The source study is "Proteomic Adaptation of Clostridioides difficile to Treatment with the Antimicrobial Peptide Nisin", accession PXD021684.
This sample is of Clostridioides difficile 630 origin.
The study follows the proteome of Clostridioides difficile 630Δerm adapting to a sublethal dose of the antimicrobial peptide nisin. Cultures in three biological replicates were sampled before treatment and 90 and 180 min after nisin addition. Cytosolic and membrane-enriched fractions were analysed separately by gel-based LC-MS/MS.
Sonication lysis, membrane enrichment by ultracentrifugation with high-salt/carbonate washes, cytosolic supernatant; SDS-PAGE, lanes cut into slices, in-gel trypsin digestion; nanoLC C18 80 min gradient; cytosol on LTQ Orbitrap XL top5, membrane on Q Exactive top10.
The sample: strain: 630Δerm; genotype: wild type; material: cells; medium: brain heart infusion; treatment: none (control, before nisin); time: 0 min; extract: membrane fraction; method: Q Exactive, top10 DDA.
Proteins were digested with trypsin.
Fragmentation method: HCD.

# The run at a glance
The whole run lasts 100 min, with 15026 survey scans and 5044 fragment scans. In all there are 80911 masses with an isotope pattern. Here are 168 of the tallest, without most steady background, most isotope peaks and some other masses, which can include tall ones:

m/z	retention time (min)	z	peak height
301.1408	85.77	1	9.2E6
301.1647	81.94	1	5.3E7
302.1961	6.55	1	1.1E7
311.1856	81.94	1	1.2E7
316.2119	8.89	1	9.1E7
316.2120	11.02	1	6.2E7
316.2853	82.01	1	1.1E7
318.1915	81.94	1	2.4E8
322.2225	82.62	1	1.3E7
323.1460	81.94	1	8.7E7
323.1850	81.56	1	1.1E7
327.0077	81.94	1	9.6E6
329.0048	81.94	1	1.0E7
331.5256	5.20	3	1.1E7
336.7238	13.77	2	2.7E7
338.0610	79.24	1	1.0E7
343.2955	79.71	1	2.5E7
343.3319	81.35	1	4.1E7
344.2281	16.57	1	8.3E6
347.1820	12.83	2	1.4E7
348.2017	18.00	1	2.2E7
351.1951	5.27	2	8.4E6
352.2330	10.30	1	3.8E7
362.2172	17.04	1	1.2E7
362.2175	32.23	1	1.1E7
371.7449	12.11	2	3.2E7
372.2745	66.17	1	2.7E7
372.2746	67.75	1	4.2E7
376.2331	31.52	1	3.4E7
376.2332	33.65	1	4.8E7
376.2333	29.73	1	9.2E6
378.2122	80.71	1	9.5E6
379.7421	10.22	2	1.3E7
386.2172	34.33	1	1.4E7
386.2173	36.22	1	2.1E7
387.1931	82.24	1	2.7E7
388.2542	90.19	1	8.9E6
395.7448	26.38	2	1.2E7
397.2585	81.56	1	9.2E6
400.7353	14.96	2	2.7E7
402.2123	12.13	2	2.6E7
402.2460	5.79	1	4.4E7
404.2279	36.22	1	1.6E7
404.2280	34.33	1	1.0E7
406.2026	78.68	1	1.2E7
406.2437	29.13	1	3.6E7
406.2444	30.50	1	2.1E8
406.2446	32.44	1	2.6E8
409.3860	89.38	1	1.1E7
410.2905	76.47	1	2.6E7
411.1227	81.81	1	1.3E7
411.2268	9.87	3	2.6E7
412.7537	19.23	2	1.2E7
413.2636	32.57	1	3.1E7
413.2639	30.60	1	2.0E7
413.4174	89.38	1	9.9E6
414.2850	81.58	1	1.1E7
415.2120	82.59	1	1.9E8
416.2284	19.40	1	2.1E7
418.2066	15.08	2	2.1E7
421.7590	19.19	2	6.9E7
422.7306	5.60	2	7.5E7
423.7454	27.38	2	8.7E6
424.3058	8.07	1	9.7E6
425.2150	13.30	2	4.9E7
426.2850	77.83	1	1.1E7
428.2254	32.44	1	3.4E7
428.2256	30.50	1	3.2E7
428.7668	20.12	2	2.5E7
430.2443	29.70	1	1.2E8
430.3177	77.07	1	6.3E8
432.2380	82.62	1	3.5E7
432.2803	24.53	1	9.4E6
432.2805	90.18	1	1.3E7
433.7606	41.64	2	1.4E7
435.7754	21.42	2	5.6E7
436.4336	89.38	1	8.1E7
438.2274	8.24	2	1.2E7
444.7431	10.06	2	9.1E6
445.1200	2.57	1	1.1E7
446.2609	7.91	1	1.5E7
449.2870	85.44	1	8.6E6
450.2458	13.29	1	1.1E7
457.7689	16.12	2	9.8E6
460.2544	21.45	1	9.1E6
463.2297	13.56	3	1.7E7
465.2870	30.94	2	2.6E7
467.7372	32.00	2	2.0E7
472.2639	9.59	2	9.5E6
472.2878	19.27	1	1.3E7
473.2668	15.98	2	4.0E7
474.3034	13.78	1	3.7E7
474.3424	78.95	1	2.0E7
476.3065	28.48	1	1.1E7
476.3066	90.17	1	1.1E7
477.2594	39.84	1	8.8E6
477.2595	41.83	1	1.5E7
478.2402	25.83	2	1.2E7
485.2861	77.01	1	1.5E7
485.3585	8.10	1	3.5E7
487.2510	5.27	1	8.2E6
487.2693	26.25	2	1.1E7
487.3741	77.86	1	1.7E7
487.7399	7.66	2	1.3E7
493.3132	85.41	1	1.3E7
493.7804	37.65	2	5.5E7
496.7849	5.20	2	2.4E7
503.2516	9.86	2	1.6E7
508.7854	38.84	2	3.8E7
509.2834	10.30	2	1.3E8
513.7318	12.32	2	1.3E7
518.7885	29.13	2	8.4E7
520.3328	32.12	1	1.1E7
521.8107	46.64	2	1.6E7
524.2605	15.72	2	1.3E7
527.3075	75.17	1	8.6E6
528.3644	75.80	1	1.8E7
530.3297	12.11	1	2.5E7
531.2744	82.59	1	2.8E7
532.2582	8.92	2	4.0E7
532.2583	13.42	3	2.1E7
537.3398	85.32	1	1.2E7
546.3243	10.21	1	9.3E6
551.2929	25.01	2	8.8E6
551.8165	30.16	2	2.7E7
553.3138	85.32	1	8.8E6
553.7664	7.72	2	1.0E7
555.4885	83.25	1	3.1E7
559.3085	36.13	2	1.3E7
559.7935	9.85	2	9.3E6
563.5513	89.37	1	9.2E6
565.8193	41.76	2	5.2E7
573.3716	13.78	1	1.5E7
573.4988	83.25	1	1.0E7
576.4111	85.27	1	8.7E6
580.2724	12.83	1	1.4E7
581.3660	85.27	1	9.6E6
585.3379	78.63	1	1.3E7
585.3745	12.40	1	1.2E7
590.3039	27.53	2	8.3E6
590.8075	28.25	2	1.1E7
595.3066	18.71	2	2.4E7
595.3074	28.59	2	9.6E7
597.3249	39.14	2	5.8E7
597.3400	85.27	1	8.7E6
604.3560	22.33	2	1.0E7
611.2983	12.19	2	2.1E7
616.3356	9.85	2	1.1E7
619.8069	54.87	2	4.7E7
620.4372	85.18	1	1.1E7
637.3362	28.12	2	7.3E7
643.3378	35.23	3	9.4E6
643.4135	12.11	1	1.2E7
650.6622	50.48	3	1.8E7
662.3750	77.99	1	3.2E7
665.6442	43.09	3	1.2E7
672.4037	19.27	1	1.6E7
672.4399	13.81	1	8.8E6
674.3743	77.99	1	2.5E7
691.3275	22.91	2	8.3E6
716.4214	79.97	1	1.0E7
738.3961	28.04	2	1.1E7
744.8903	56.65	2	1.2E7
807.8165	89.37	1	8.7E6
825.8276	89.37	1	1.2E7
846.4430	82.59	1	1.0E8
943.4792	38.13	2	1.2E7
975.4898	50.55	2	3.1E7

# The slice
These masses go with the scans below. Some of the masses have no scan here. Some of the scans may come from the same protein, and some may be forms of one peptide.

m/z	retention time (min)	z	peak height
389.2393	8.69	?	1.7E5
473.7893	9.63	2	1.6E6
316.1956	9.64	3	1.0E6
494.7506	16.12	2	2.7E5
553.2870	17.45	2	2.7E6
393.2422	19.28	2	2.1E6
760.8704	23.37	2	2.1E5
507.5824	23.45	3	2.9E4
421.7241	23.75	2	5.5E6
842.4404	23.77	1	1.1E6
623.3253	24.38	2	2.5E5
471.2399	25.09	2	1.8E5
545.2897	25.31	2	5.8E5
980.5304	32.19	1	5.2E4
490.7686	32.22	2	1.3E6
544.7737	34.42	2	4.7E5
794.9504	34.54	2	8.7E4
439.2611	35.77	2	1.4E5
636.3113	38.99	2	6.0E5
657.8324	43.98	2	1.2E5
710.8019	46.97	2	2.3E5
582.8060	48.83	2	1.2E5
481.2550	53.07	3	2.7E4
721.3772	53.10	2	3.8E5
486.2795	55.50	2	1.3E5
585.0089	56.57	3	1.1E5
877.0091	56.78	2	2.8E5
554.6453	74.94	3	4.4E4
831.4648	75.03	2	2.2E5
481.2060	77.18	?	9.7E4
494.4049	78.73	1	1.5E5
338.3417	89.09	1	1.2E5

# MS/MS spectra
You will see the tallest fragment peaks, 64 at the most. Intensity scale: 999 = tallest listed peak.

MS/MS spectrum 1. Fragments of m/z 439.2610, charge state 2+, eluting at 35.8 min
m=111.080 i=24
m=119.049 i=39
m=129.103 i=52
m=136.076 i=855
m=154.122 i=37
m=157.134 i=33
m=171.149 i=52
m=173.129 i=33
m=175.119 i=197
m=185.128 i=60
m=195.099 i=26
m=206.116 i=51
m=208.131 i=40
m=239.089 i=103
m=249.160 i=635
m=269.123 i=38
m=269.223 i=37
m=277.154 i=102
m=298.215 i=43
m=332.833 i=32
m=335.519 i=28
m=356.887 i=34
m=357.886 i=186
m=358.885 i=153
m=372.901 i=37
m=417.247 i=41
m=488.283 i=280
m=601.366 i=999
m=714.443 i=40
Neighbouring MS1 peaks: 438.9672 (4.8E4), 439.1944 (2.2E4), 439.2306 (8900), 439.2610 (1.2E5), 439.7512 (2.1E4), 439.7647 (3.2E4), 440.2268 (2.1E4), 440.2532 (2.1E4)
Peak assignments: y5 601.37, imm(Y) 136.08, a2 249.16, y4 488.28, y1 175.12, b2 277.15, internal-LA 185.13, internal-ILA 298.22, y3 417.25, internal-LA-CO 157.13
Candidate: YILALER (prob. 98%)
Source protein: Glycosyltransferase (CD630_02400, Q18CX6)

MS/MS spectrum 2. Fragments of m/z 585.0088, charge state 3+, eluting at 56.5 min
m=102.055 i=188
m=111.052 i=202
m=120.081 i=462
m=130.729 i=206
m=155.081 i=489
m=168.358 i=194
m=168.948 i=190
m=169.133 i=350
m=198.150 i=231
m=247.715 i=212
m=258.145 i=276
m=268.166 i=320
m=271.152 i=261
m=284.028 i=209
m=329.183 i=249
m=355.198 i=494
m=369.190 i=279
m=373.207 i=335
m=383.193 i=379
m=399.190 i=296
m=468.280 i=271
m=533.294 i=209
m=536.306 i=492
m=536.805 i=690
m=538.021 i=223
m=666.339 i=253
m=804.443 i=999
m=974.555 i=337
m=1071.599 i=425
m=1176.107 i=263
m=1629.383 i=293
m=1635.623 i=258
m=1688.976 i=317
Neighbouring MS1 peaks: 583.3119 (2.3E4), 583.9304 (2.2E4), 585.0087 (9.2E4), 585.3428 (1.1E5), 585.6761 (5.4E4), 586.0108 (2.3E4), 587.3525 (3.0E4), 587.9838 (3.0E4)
Peak assignments: y7 804.44, b4-H2O 355.20, y10 2+ 536.31, y10 1071.60, internal-PGID 383.19, y9 974.56, b4 373.21, internal-PGI 268.17, y2-NH3 258.15, b5-H2O 468.28
Candidate: IGTTIPVPGIDTSIIQK (prob. 90%)
Source protein: Protein translocase subunit SecY (SecY, Q18CH6)

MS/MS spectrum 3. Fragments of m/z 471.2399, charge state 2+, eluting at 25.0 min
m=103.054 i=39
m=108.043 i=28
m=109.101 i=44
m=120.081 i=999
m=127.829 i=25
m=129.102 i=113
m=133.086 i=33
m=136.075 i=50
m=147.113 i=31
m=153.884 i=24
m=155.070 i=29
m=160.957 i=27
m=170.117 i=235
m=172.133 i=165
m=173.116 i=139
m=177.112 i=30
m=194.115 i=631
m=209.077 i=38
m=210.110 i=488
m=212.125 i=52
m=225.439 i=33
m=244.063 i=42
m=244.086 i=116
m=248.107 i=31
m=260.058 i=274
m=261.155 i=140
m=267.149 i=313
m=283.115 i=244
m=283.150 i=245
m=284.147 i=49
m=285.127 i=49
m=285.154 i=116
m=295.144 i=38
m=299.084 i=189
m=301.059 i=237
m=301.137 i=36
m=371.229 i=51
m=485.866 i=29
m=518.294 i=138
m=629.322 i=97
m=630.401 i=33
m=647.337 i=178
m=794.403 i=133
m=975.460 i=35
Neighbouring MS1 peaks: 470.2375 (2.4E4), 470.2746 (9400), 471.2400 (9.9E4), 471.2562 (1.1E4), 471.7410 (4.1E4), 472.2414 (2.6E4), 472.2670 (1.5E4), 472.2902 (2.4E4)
Peak assignments: imm(F) 120.08, a2 267.15, y6 647.34, y2 261.16, y5 518.29, y7 794.40, internal-GLN 285.15, y1-H2O 129.10, y6-H2O 629.32, b2 295.14, y1 147.11
Candidate: FFESGLNK (prob. 98%)
Source protein: Glycosyltransferase (CD630_02400, Q18CX6)

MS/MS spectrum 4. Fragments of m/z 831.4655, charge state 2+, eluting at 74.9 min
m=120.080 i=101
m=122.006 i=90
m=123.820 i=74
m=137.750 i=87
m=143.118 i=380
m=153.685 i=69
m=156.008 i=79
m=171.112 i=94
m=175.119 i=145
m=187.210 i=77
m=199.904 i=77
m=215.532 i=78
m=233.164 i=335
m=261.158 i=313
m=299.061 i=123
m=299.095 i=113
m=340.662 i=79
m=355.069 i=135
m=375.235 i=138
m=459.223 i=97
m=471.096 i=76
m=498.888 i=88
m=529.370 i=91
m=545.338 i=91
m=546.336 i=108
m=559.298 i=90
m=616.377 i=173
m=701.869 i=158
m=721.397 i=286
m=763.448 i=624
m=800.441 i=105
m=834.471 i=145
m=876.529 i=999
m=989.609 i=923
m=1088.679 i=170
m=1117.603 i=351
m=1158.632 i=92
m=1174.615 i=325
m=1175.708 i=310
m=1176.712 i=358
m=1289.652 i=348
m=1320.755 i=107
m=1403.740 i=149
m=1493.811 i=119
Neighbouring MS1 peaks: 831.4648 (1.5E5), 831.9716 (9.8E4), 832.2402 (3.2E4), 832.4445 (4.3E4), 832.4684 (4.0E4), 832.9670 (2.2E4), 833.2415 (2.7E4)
Peak assignments: y8 876.53, y9 989.61, y7 763.45, a2 143.12, y11 iso1 1176.71, b12 1117.60, internal-IF-CO 233.16, b13 1174.62, internal-IF 261.16, y11 1175.71, y6 616.38, y10 1088.68, y1 175.12, y3 375.24, imm(F) 120.08, b2 171.11, y5 545.34
Candidate: GIGN(deam)GSSVIIFAGIISR (prob. 90%)
Source protein: Protein translocase subunit SecY (SecY, Q18CH6)

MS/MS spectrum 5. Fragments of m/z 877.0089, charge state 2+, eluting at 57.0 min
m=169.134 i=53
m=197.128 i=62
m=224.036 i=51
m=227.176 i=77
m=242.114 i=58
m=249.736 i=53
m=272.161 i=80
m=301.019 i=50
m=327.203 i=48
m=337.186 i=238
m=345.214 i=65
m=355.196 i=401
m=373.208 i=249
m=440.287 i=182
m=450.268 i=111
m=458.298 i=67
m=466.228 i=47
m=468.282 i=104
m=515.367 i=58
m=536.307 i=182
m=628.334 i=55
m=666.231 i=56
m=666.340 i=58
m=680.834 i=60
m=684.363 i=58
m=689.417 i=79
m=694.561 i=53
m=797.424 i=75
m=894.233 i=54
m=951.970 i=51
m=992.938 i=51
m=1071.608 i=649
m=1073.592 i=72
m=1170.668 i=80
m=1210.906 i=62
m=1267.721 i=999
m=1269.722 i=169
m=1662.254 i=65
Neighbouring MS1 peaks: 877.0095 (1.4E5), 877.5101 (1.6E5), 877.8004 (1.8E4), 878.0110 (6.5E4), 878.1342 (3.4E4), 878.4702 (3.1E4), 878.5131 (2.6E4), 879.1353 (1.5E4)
The same neutral mass as scan 2, in a different charge state and at about the same time. Recurring here: that scan's b4, y10 and y10 2+.
Peak assignments: y12 1267.72, y10 1071.61, b4-H2O 355.20, b4 373.21, y10 2+ 536.31, y8-H2O 2+ 450.27, b5-H2O 468.28, y11 1170.67, b3 272.16, y6 689.42, internal-II 227.18, a4 345.21, internal-PV 197.13, internal-PV-CO 169.13
Candidate: IGTTIPVPGIDTSIIQK (prob. 90%)
Source protein: Protein translocase subunit SecY (SecY, Q18CH6)

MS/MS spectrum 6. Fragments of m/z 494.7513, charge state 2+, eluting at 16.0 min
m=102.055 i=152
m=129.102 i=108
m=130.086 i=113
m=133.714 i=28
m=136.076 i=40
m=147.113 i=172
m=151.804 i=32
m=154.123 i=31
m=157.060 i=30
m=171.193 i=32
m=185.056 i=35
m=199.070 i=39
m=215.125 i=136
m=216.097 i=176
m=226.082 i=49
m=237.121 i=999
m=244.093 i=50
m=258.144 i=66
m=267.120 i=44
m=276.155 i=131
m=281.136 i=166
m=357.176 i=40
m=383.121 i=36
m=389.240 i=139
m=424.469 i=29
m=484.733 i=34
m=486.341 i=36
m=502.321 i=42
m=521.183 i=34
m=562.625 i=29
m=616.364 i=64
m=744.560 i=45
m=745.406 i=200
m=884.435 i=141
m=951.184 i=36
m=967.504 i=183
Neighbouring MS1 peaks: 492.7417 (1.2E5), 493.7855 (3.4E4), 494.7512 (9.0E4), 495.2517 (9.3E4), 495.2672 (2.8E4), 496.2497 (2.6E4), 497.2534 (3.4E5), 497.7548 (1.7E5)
Peak assignments: y6 745.41, a2 216.10, y1 147.11, imm(E) 102.06, y3 389.24, y2 276.16, y1-NH3 130.09, y1-H2O 129.10, y2-H2O 258.14, y5 616.36, b2 244.09, b2-H2O 226.08, y4 502.32, internal-ENI 357.18
Candidate: NEENILEK (prob. 99%)
Source protein: Glycosyltransferase (CD630_02400, Q18CX6)

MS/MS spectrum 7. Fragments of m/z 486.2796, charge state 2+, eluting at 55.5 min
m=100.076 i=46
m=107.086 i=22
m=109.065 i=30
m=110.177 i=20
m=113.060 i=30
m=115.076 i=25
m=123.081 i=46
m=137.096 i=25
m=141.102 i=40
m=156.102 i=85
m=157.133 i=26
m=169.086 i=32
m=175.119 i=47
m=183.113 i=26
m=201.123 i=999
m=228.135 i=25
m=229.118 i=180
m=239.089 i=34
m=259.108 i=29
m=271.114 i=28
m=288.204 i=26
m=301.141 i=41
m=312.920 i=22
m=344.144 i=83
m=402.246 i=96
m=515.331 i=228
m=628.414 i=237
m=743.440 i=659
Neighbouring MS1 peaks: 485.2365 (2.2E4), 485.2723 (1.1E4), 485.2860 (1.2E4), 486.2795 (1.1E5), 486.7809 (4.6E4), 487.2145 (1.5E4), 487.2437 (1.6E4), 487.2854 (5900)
Peak assignments: a2 201.12, y6 743.44, y5 628.41, y4 515.33, b2 229.12, y3 402.25, b3 344.14, y1 175.12, y2 288.20, internal-LN 228.14
Candidate: DIDILNLR (prob. 99%)
Source protein: TPR repeat-containing protein (CD630_14380, Q18BV6)

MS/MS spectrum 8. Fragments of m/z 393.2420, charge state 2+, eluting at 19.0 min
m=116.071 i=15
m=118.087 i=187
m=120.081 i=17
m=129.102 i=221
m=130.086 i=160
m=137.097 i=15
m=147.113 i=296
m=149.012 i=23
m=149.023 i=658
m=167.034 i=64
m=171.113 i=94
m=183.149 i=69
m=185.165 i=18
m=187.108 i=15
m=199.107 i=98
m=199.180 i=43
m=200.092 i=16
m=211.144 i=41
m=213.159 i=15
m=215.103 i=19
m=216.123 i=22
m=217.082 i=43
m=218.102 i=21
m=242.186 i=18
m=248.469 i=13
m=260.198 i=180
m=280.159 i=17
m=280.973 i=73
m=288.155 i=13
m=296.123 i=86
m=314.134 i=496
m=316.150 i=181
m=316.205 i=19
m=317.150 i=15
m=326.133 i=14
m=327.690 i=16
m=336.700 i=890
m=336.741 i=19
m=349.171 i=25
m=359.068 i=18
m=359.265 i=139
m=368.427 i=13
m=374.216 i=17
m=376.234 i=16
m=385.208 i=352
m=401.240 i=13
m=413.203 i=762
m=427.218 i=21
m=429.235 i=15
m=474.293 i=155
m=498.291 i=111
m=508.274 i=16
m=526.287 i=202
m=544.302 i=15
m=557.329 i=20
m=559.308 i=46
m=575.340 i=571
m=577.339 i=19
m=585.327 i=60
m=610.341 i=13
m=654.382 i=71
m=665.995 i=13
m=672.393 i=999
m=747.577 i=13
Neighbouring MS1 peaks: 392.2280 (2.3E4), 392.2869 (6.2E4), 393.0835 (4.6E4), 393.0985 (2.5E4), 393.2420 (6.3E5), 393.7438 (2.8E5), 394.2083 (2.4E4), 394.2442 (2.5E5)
Peak assignments: y6 672.39, y6 2+ 336.70, internal-PTDV 413.20, y5 575.34, internal-PTD 314.13, y1 147.11, y1-H2O 129.10, b5 526.29, internal-TDV 316.15, y2 260.20, y1-NH3 130.09, y4 474.29, y3 359.27, a5 498.29, internal-PT 199.11, internal-PT-CO 171.11, internal-PTD-H2O 296.12, y6-H2O 654.38, a2 183.15, internal-TD 217.08, b2 211.14, b4 427.22, y5-H2O 557.33, internal-DV 215.10, y2-H2O 242.19, internal-VI-CO 185.17, b5-H2O 508.27, internal-DV-CO 187.11, internal-TDVI 429.24, internal-VI 213.16
Candidate: IPTDVIK (prob. 99%)
Source protein: Protein translocase subunit SecY (SecY, Q18CH6)

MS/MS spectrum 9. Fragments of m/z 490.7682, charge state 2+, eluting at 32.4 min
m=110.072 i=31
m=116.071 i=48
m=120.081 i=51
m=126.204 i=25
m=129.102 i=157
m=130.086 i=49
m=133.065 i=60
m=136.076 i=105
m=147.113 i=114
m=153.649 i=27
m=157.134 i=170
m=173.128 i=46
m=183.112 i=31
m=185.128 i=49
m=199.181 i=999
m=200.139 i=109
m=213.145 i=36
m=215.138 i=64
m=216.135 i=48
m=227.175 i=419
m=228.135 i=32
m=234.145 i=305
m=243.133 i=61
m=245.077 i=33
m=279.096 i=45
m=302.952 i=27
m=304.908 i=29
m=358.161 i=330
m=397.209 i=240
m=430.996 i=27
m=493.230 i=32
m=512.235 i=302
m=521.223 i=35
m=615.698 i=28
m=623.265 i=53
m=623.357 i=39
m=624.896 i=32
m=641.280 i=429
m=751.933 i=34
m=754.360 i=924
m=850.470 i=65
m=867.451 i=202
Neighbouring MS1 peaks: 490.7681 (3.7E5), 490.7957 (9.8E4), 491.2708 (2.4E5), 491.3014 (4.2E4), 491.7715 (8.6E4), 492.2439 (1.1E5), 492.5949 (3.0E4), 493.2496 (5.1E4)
Peak assignments: a2 199.18, y6 754.36, y5 641.28, b2 227.18, internal-IED 358.16, y2 234.15, y4 512.24, y3 397.21, y7 867.45, y1-H2O 129.10, y1 147.11, imm(Y) 136.08, internal-IE-CO 215.14, internal-IE 243.13, y5-H2O 623.27, y1-NH3 130.09, y2-H2O 216.14, internal-DY 279.10, internal-IEDY 521.22, internal-ED 245.08
Candidate: LLIEDYSK (prob. 99%)
Source protein: Glycosyltransferase (CD630_02400, Q18CX6)

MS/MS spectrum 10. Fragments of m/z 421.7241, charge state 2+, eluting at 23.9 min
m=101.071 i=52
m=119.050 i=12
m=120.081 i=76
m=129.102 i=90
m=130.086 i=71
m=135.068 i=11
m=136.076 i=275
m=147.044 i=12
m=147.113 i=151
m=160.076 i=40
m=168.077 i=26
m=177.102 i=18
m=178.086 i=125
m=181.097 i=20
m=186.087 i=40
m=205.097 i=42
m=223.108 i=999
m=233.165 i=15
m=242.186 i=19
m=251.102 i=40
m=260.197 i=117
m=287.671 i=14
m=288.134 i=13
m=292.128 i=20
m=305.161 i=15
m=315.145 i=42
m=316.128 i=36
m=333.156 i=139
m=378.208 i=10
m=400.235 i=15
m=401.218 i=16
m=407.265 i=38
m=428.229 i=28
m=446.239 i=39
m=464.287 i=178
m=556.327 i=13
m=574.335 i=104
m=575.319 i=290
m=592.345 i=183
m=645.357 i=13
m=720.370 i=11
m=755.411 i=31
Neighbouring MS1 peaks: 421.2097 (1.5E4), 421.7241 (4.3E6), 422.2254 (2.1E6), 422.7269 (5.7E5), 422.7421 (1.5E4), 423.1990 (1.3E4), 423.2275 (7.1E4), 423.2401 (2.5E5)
Peak assignments: a2 223.11, y5-NH3 575.32, imm(Y) 136.08, y5 592.35, y4 464.29, y1 147.11, internal-QGF 333.16, y2 260.20, y1-H2O 129.10, imm(F) 120.08, y1-NH3 130.09, imm(Q) 101.07, internal-GF 205.10, b2 251.10, internal-QG 186.09, internal-QGFL 446.24, y3 407.27, y6 755.41, internal-YQ 292.13, y2-H2O 242.19, internal-GF-CO 177.10, y6 2+ 378.21
Candidate: SYQGFLK (prob. 99%)
Source protein: Protein translocase subunit SecY (SecY, Q18CH6)

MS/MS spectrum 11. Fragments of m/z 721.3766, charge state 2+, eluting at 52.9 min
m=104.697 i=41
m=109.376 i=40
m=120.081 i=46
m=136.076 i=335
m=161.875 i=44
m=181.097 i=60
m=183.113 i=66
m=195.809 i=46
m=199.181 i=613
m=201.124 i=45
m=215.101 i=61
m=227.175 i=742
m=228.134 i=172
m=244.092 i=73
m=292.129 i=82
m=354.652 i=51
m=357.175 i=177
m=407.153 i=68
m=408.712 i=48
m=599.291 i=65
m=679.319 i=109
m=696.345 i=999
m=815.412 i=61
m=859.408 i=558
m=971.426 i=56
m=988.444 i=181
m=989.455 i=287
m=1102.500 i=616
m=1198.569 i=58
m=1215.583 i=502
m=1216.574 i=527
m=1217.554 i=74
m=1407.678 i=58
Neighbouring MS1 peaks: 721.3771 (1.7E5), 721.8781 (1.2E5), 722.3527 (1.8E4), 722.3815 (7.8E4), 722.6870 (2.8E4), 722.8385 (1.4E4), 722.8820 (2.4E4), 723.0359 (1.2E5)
Peak assignments: y5 696.35, b2 227.18, y8 1102.50, a2 199.18, y6 859.41, y9 1215.58, imm(Y) 136.08, y7 988.44, internal-LNE 357.18, internal-LN 228.13, y5-NH3 679.32, internal-NE 244.09, internal-NEY 407.15, y4 599.29, y9-NH3 1198.57, y7-NH3 971.43, imm(F) 120.08
Candidate: ILLNEYPFYNR (prob. 99%)
Source protein: Glycosyltransferase (CD630_02400, Q18CX6)

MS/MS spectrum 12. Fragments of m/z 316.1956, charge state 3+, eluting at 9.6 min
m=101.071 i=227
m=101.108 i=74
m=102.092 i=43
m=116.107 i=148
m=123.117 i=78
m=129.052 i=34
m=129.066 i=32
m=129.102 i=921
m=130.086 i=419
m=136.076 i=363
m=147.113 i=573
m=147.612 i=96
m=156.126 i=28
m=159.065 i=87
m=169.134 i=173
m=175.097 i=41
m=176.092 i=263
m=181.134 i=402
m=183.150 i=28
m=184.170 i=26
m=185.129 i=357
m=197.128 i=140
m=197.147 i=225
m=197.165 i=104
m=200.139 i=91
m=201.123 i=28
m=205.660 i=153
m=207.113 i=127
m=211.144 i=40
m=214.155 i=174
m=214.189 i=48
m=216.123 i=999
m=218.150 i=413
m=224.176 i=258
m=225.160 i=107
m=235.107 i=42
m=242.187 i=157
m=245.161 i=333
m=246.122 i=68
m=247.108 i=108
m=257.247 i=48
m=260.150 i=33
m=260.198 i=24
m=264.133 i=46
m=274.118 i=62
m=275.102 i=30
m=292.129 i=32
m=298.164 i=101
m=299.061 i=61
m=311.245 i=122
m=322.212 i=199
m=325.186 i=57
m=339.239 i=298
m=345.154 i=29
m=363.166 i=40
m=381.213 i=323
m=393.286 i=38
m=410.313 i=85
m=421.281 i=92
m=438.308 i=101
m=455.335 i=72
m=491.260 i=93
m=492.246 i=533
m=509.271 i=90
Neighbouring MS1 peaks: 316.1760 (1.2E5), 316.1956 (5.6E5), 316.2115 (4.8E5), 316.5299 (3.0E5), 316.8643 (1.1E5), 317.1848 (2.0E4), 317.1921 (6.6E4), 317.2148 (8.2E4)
Peak assignments: y1-H2O 129.10, y1 147.11, y4-NH3 492.25, y1-NH3 130.09, y2 218.15, imm(Y) 136.08, y3 381.21, b3 339.24, b2-H2O 224.18, imm(Q) 101.07, b3-NH3 322.21, b2 242.19, a3 311.25, b2-NH3 225.16, b4 438.31, y4-H2O 491.26, b4-NH3 421.28, y2-H2O 200.14, y4 509.27, a4 410.31, a1 101.11, internal-PVQ 325.19, a2 214.19, internal-QYA 363.17, b4-NH3 2+ 211.14, y2-NH3 201.12
Candidate: KIPVQYAK (prob. 99%)
Source protein: Protein translocase subunit SecY (SecY, Q18CH6)

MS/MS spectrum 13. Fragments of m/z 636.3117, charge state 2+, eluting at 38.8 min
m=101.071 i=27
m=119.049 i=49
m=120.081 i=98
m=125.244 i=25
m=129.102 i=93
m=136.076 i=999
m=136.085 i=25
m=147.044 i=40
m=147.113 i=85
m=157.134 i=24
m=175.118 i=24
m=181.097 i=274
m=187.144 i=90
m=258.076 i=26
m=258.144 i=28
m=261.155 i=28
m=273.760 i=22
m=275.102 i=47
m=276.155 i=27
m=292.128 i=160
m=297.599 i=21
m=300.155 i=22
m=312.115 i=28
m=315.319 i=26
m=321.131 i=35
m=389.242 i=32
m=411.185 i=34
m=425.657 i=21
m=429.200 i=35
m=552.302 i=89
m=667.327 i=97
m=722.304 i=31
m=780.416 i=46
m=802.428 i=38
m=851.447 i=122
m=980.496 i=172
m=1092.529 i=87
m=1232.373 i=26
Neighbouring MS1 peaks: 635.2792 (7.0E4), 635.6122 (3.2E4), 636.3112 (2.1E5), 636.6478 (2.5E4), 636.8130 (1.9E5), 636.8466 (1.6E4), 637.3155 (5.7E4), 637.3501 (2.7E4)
Peak assignments: imm(Y) 136.08, y8 980.50, b2 292.13, y7 851.45, y5 667.33, y1-H2O 129.10, y4 552.30, y1 147.11, b2-NH3 275.10, y6 780.42, internal-EALD 429.20, y3 389.24, y2-H2O 258.14, y2 276.16, imm(Q) 101.07, internal-ALD 300.16
Candidate: YQEALDYLEK (prob. 99%)
Source protein: Glycosyltransferase (CD630_02400, Q18CX6)

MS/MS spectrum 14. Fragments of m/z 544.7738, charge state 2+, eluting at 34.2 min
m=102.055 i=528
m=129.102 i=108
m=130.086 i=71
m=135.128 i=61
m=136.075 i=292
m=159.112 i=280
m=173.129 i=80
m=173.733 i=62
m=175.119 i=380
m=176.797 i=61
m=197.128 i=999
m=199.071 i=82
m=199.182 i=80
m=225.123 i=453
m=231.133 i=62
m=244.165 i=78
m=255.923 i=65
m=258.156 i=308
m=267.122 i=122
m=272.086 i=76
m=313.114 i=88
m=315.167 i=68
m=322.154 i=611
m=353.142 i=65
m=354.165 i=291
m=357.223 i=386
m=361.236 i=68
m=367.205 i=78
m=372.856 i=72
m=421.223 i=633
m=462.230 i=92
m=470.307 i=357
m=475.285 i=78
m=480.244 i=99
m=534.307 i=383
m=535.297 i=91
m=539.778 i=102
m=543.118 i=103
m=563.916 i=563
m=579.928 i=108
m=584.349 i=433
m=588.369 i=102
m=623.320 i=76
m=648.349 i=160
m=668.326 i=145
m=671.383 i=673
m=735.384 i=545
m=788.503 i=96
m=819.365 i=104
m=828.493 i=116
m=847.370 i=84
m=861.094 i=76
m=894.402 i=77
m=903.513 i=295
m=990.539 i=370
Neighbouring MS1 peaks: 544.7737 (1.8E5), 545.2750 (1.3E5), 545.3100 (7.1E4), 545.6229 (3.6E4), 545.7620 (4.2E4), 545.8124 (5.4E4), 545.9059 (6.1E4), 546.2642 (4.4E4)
Peak assignments: a2 197.13, y6-CH4SO 671.38, y3 421.22, y2 322.15, y6 735.38, imm(E) 102.06, b2 225.12, y5-CH4SO 584.35, y3-CH4SO 357.22, y4 534.31, y1 175.12, y4-CH4SO 470.31, y2-CH4SO 258.16, b3 354.17, y5 648.35, b6 668.33, internal-SNL 315.17
Candidate: (pyro)-QLESNLVM(ox)R (prob. 99%)
Source protein: Protein translocase subunit SecY (SecY, Q18CH6)

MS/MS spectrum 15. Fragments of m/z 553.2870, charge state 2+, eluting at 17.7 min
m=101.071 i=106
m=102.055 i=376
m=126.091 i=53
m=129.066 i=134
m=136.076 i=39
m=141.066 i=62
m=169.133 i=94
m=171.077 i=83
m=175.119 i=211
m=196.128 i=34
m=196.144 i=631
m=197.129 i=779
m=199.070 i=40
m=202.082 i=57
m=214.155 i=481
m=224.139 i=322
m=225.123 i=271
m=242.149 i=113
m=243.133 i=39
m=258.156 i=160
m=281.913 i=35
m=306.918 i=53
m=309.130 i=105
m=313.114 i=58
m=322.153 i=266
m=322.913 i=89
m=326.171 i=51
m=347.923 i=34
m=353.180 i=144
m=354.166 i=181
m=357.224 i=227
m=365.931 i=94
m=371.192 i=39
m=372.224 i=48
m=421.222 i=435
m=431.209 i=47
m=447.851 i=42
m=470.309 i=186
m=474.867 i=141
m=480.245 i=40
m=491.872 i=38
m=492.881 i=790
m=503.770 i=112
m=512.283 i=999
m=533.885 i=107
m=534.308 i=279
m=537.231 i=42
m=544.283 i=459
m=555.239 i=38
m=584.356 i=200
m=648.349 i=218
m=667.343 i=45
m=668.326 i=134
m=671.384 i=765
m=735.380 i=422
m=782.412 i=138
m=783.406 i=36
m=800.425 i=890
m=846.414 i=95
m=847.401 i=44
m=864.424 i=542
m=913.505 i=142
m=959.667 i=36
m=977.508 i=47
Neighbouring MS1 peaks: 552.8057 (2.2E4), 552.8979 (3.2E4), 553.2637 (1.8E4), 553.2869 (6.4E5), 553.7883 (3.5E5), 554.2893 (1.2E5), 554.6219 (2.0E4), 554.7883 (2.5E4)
Relative to scan 14, the neutral mass is about 17.03 Da heavier. The peaks in common include that scan's y1, y2, y3, y4, y5 and y6. Shifted by that mass: that scan's b2 to 242.15, b3 to 371.19.
Peak assignments: y7-CH4SO 800.43, y6-CH4SO 671.38, y7 864.42, a2 214.16, precursor-H2O 2+ 544.28, y3 421.22, y6 735.38, imm(E) 102.06, b2-H2O 224.14, y4 534.31, b2-NH3 225.12, y2 322.15, y3-CH4SO 357.22, y5 648.35, y1 175.12, y4-CH4SO 470.31, b3-NH3 354.17, y2-CH4SO 258.16, b3-H2O 353.18, y8-CH4SO 913.51, b6-NH3 668.33, b2 242.15, a1 101.07, y7-H2O 846.41, y8 977.51, b6-H2O 667.34, y7-NH3 847.40, b3 371.19, b5-NH3 555.24
Candidate: QLESNLVM(ox)R (prob. 99%)
Source protein: Protein translocase subunit SecY (SecY, Q18CH6)

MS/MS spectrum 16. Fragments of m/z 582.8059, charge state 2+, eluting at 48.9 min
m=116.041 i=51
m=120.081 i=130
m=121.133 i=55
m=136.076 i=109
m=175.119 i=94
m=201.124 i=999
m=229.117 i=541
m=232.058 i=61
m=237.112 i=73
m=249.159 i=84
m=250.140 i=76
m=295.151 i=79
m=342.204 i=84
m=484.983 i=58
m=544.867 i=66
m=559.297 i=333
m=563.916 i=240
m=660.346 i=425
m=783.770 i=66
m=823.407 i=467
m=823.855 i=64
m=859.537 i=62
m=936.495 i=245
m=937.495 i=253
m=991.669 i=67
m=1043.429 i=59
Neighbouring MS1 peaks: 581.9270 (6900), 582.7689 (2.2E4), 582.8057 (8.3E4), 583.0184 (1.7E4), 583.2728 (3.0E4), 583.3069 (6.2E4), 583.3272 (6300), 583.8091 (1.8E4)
Peak assignments: a2 201.12, b2 229.12, y6 823.41, y5 660.35, y4 559.30, y7 iso1 937.50, y7 936.50, imm(Y) 136.08, y1 175.12, b3 342.20
Candidate: DILYTPTWR (prob. 99%)
Source protein: Glycerophosphotransferase (CD630_27750, Q183L4)

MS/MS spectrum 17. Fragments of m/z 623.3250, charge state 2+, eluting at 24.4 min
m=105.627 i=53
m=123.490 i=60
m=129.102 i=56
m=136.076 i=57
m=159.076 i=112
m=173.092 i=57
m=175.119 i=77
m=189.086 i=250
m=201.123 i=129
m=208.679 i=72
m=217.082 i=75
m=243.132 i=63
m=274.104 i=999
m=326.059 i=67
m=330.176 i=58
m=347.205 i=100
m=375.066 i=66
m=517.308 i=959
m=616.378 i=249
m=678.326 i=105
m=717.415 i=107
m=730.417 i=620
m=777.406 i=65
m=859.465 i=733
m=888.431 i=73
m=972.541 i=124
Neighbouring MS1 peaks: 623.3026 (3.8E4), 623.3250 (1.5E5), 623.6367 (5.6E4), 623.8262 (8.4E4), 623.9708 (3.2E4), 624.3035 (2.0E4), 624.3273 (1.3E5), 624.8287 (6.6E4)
Peak assignments: b3 274.10, y5 517.31, y8 859.47, y7 730.42, y6 616.38, y9 972.54, b2 159.08, y3 347.21, y1 175.12, internal-IE 243.13, y3-NH3 330.18, internal-TA 173.09
Candidate: TGDIENVGITAR (prob. 99%)
Source protein: Alanine--tRNA ligase (alaS, Q18BE7)

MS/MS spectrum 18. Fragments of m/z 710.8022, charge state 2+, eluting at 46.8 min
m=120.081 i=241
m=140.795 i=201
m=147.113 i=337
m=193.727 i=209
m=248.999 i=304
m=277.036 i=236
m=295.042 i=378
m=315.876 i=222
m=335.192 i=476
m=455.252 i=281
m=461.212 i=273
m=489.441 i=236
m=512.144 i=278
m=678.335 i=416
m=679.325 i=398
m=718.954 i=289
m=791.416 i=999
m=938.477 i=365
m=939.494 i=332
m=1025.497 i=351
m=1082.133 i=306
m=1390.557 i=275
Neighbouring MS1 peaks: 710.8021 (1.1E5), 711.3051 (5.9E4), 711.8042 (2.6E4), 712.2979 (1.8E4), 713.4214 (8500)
Peak assignments: no assignments
Candidate: unassigned

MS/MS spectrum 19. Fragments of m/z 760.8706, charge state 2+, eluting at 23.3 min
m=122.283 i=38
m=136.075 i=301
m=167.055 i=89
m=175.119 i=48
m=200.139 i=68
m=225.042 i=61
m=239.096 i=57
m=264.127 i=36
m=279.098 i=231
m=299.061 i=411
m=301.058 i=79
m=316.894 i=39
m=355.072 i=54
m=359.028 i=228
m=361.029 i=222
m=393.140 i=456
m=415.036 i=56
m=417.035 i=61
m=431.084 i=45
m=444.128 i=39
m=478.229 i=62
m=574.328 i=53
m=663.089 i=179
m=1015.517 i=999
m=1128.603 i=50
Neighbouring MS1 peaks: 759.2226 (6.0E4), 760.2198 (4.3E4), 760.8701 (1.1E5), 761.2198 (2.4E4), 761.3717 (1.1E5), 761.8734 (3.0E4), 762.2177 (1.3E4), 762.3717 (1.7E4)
Peak assignments: y9 1015.52, b3 393.14, imm(Y) 136.08, b2 279.10, y5 574.33, y10 1128.60, y1 175.12
Candidate: YDNLPTNEVAQTR (prob. 90%)
Source protein: Glycerophosphotransferase (CD630_27750, Q183L4)

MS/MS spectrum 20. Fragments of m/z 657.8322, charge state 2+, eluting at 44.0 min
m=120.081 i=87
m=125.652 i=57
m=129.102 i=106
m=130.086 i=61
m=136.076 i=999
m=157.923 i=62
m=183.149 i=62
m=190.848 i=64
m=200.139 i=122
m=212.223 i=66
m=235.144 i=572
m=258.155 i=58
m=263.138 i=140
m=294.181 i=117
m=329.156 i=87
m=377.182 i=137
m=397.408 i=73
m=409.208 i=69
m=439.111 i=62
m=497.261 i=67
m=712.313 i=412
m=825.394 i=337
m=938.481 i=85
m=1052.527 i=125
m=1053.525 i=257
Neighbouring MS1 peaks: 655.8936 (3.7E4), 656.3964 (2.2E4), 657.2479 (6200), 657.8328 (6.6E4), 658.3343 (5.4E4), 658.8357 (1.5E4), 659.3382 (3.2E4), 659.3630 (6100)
Peak assignments: imm(Y) 136.08, a2 235.14, y6 712.31, y7 825.39, b2 263.14, b3 377.18, y9 1052.53, y2 294.18, y1-H2O 129.10, imm(F) 120.08, y8 938.48, y3 409.21, y1-NH3 130.09
Candidate: YVNLISSEDFK (prob. 99%)
Source protein: TPR repeat-containing protein (CD630_14380, Q18BV6)

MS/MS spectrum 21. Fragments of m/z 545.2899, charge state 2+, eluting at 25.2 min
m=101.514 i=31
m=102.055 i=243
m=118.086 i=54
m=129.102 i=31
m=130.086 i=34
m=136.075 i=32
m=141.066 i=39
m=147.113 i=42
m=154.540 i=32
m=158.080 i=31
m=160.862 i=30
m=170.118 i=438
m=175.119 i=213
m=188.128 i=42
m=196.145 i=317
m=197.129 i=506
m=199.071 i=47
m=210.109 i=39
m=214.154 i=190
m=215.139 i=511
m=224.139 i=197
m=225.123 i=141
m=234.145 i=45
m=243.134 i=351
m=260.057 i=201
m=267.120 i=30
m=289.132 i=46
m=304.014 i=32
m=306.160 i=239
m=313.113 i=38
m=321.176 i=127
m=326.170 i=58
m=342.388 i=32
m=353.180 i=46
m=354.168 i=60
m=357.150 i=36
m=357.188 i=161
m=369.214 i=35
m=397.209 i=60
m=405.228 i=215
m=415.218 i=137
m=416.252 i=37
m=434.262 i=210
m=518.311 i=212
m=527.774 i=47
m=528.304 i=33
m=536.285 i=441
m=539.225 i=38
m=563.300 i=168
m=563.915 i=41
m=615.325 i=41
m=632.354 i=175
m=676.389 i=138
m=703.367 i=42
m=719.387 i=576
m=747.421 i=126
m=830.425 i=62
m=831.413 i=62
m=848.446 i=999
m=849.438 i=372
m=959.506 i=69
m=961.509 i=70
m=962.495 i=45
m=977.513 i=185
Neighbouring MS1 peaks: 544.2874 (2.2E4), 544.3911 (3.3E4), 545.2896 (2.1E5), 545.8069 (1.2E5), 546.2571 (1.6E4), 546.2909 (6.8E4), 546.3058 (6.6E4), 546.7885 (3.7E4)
Relative to scan 15, this peptide measures about 15.99 Da lighter. Shared peaks include scan 15's y1. Moved by the same mass: scan 15's y2 to 306.16, y3 to 405.23, y4 to 518.31, y5 to 632.35, y6 to 719.39.
Peak assignments: y6 719.39, precursor-H2O 2+ 536.29, imm(E) 102.06, y2 306.16, y3 405.23, y1 175.12, y4 518.31, b2-H2O 224.14, a2 214.15, y5 632.35, b2-NH3 225.12, y8 961.51, y7-NH3 831.41, y7-H2O 830.43, b3-NH3 354.17, y2-NH3 289.13, b3-H2O 353.18, y5-NH3 615.33
Candidate: QLESNLVMR (prob. 99%)
Source protein: Protein translocase subunit SecY (SecY, Q18CH6)
Likely interfering peptide: IETAIELSSK [z=2] - y1 147.11, y2 234.15, b2 243.13, y3 321.18, b4 415.22, y4 434.26, b5 528.30, y5 563.30, y6 676.39, y7 747.42, y9 977.51

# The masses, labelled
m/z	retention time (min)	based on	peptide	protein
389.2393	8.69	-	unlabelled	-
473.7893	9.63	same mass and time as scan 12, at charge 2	KIPVQYAK	SecY
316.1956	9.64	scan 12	KIPVQYAK	SecY
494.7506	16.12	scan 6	NEENILEK	Glycosyltransferase (Q18CX6)
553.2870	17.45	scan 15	QLESNLVM(ox)R	SecY
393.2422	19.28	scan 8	IPTDVIK	SecY
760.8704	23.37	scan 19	YDNLPTNEVAQTR	Glycerophosphotransferase (Q183L4)
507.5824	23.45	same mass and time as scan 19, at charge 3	YDNLPTNEVAQTR	Glycerophosphotransferase (Q183L4)
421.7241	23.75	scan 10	SYQGFLK	SecY
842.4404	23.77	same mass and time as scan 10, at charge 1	SYQGFLK	SecY
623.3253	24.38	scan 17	TGDIENVGITAR	alaS
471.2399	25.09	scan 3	FFESGLNK	Glycosyltransferase (Q18CX6)
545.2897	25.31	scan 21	QLESNLVMR	SecY
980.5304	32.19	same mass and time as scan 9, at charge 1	LLIEDYSK	Glycosyltransferase (Q18CX6)
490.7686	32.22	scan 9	LLIEDYSK	Glycosyltransferase (Q18CX6)
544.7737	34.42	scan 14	(pyro)-QLESNLVM(ox)R	SecY
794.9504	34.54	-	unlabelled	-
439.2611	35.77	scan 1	YILALER	Glycosyltransferase (Q18CX6)
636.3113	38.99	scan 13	YQEALDYLEK	Glycosyltransferase (Q18CX6)
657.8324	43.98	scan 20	YVNLISSEDFK	TPR repeat-containing protein (Q18BV6)
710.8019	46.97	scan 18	unlabelled	-
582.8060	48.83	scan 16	DILYTPTWR	Glycerophosphotransferase (Q183L4)
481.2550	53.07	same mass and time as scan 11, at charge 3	ILLNEYPFYNR	Glycosyltransferase (Q18CX6)
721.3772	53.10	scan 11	ILLNEYPFYNR	Glycosyltransferase (Q18CX6)
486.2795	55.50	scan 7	DIDILNLR	TPR repeat-containing protein (Q18BV6)
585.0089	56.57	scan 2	IGTTIPVPGIDTSIIQK	SecY
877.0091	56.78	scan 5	IGTTIPVPGIDTSIIQK	SecY
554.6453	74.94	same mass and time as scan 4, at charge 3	GIGN(deam)GSSVIIFAGIISR	SecY
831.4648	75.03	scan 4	GIGN(deam)GSSVIIFAGIISR	SecY
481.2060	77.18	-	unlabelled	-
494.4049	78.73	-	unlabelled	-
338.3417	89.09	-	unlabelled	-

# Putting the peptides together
- Scans 1, 3, 6, 9, 11 and 13: 6 peptides of Glycosyltransferase (CD630_02400, Q18CX6). These scans cover residues 11-18, 99-106, 214-223, 483-489, 599-609 and 653-660 of its 713 residues.
- Scans 2, 4, 5, 8, 10, 12, 14, 15 and 21: 6 peptides of Protein translocase subunit SecY (SecY, Q18CH6). These scans cover residues 30-46, 170-193, 231-238 and 407-422 of its 422 residues.
- Scans 7 and 20: 2 peptides of TPR repeat-containing protein (CD630_14380, Q18BV6). These scans cover residues 104-111 and 143-153 of its 452 residues.
- Scans 16 and 19: 2 peptides of Glycerophosphotransferase (CD630_27750, Q183L4). These scans cover residues 194-215 of its 396 residues.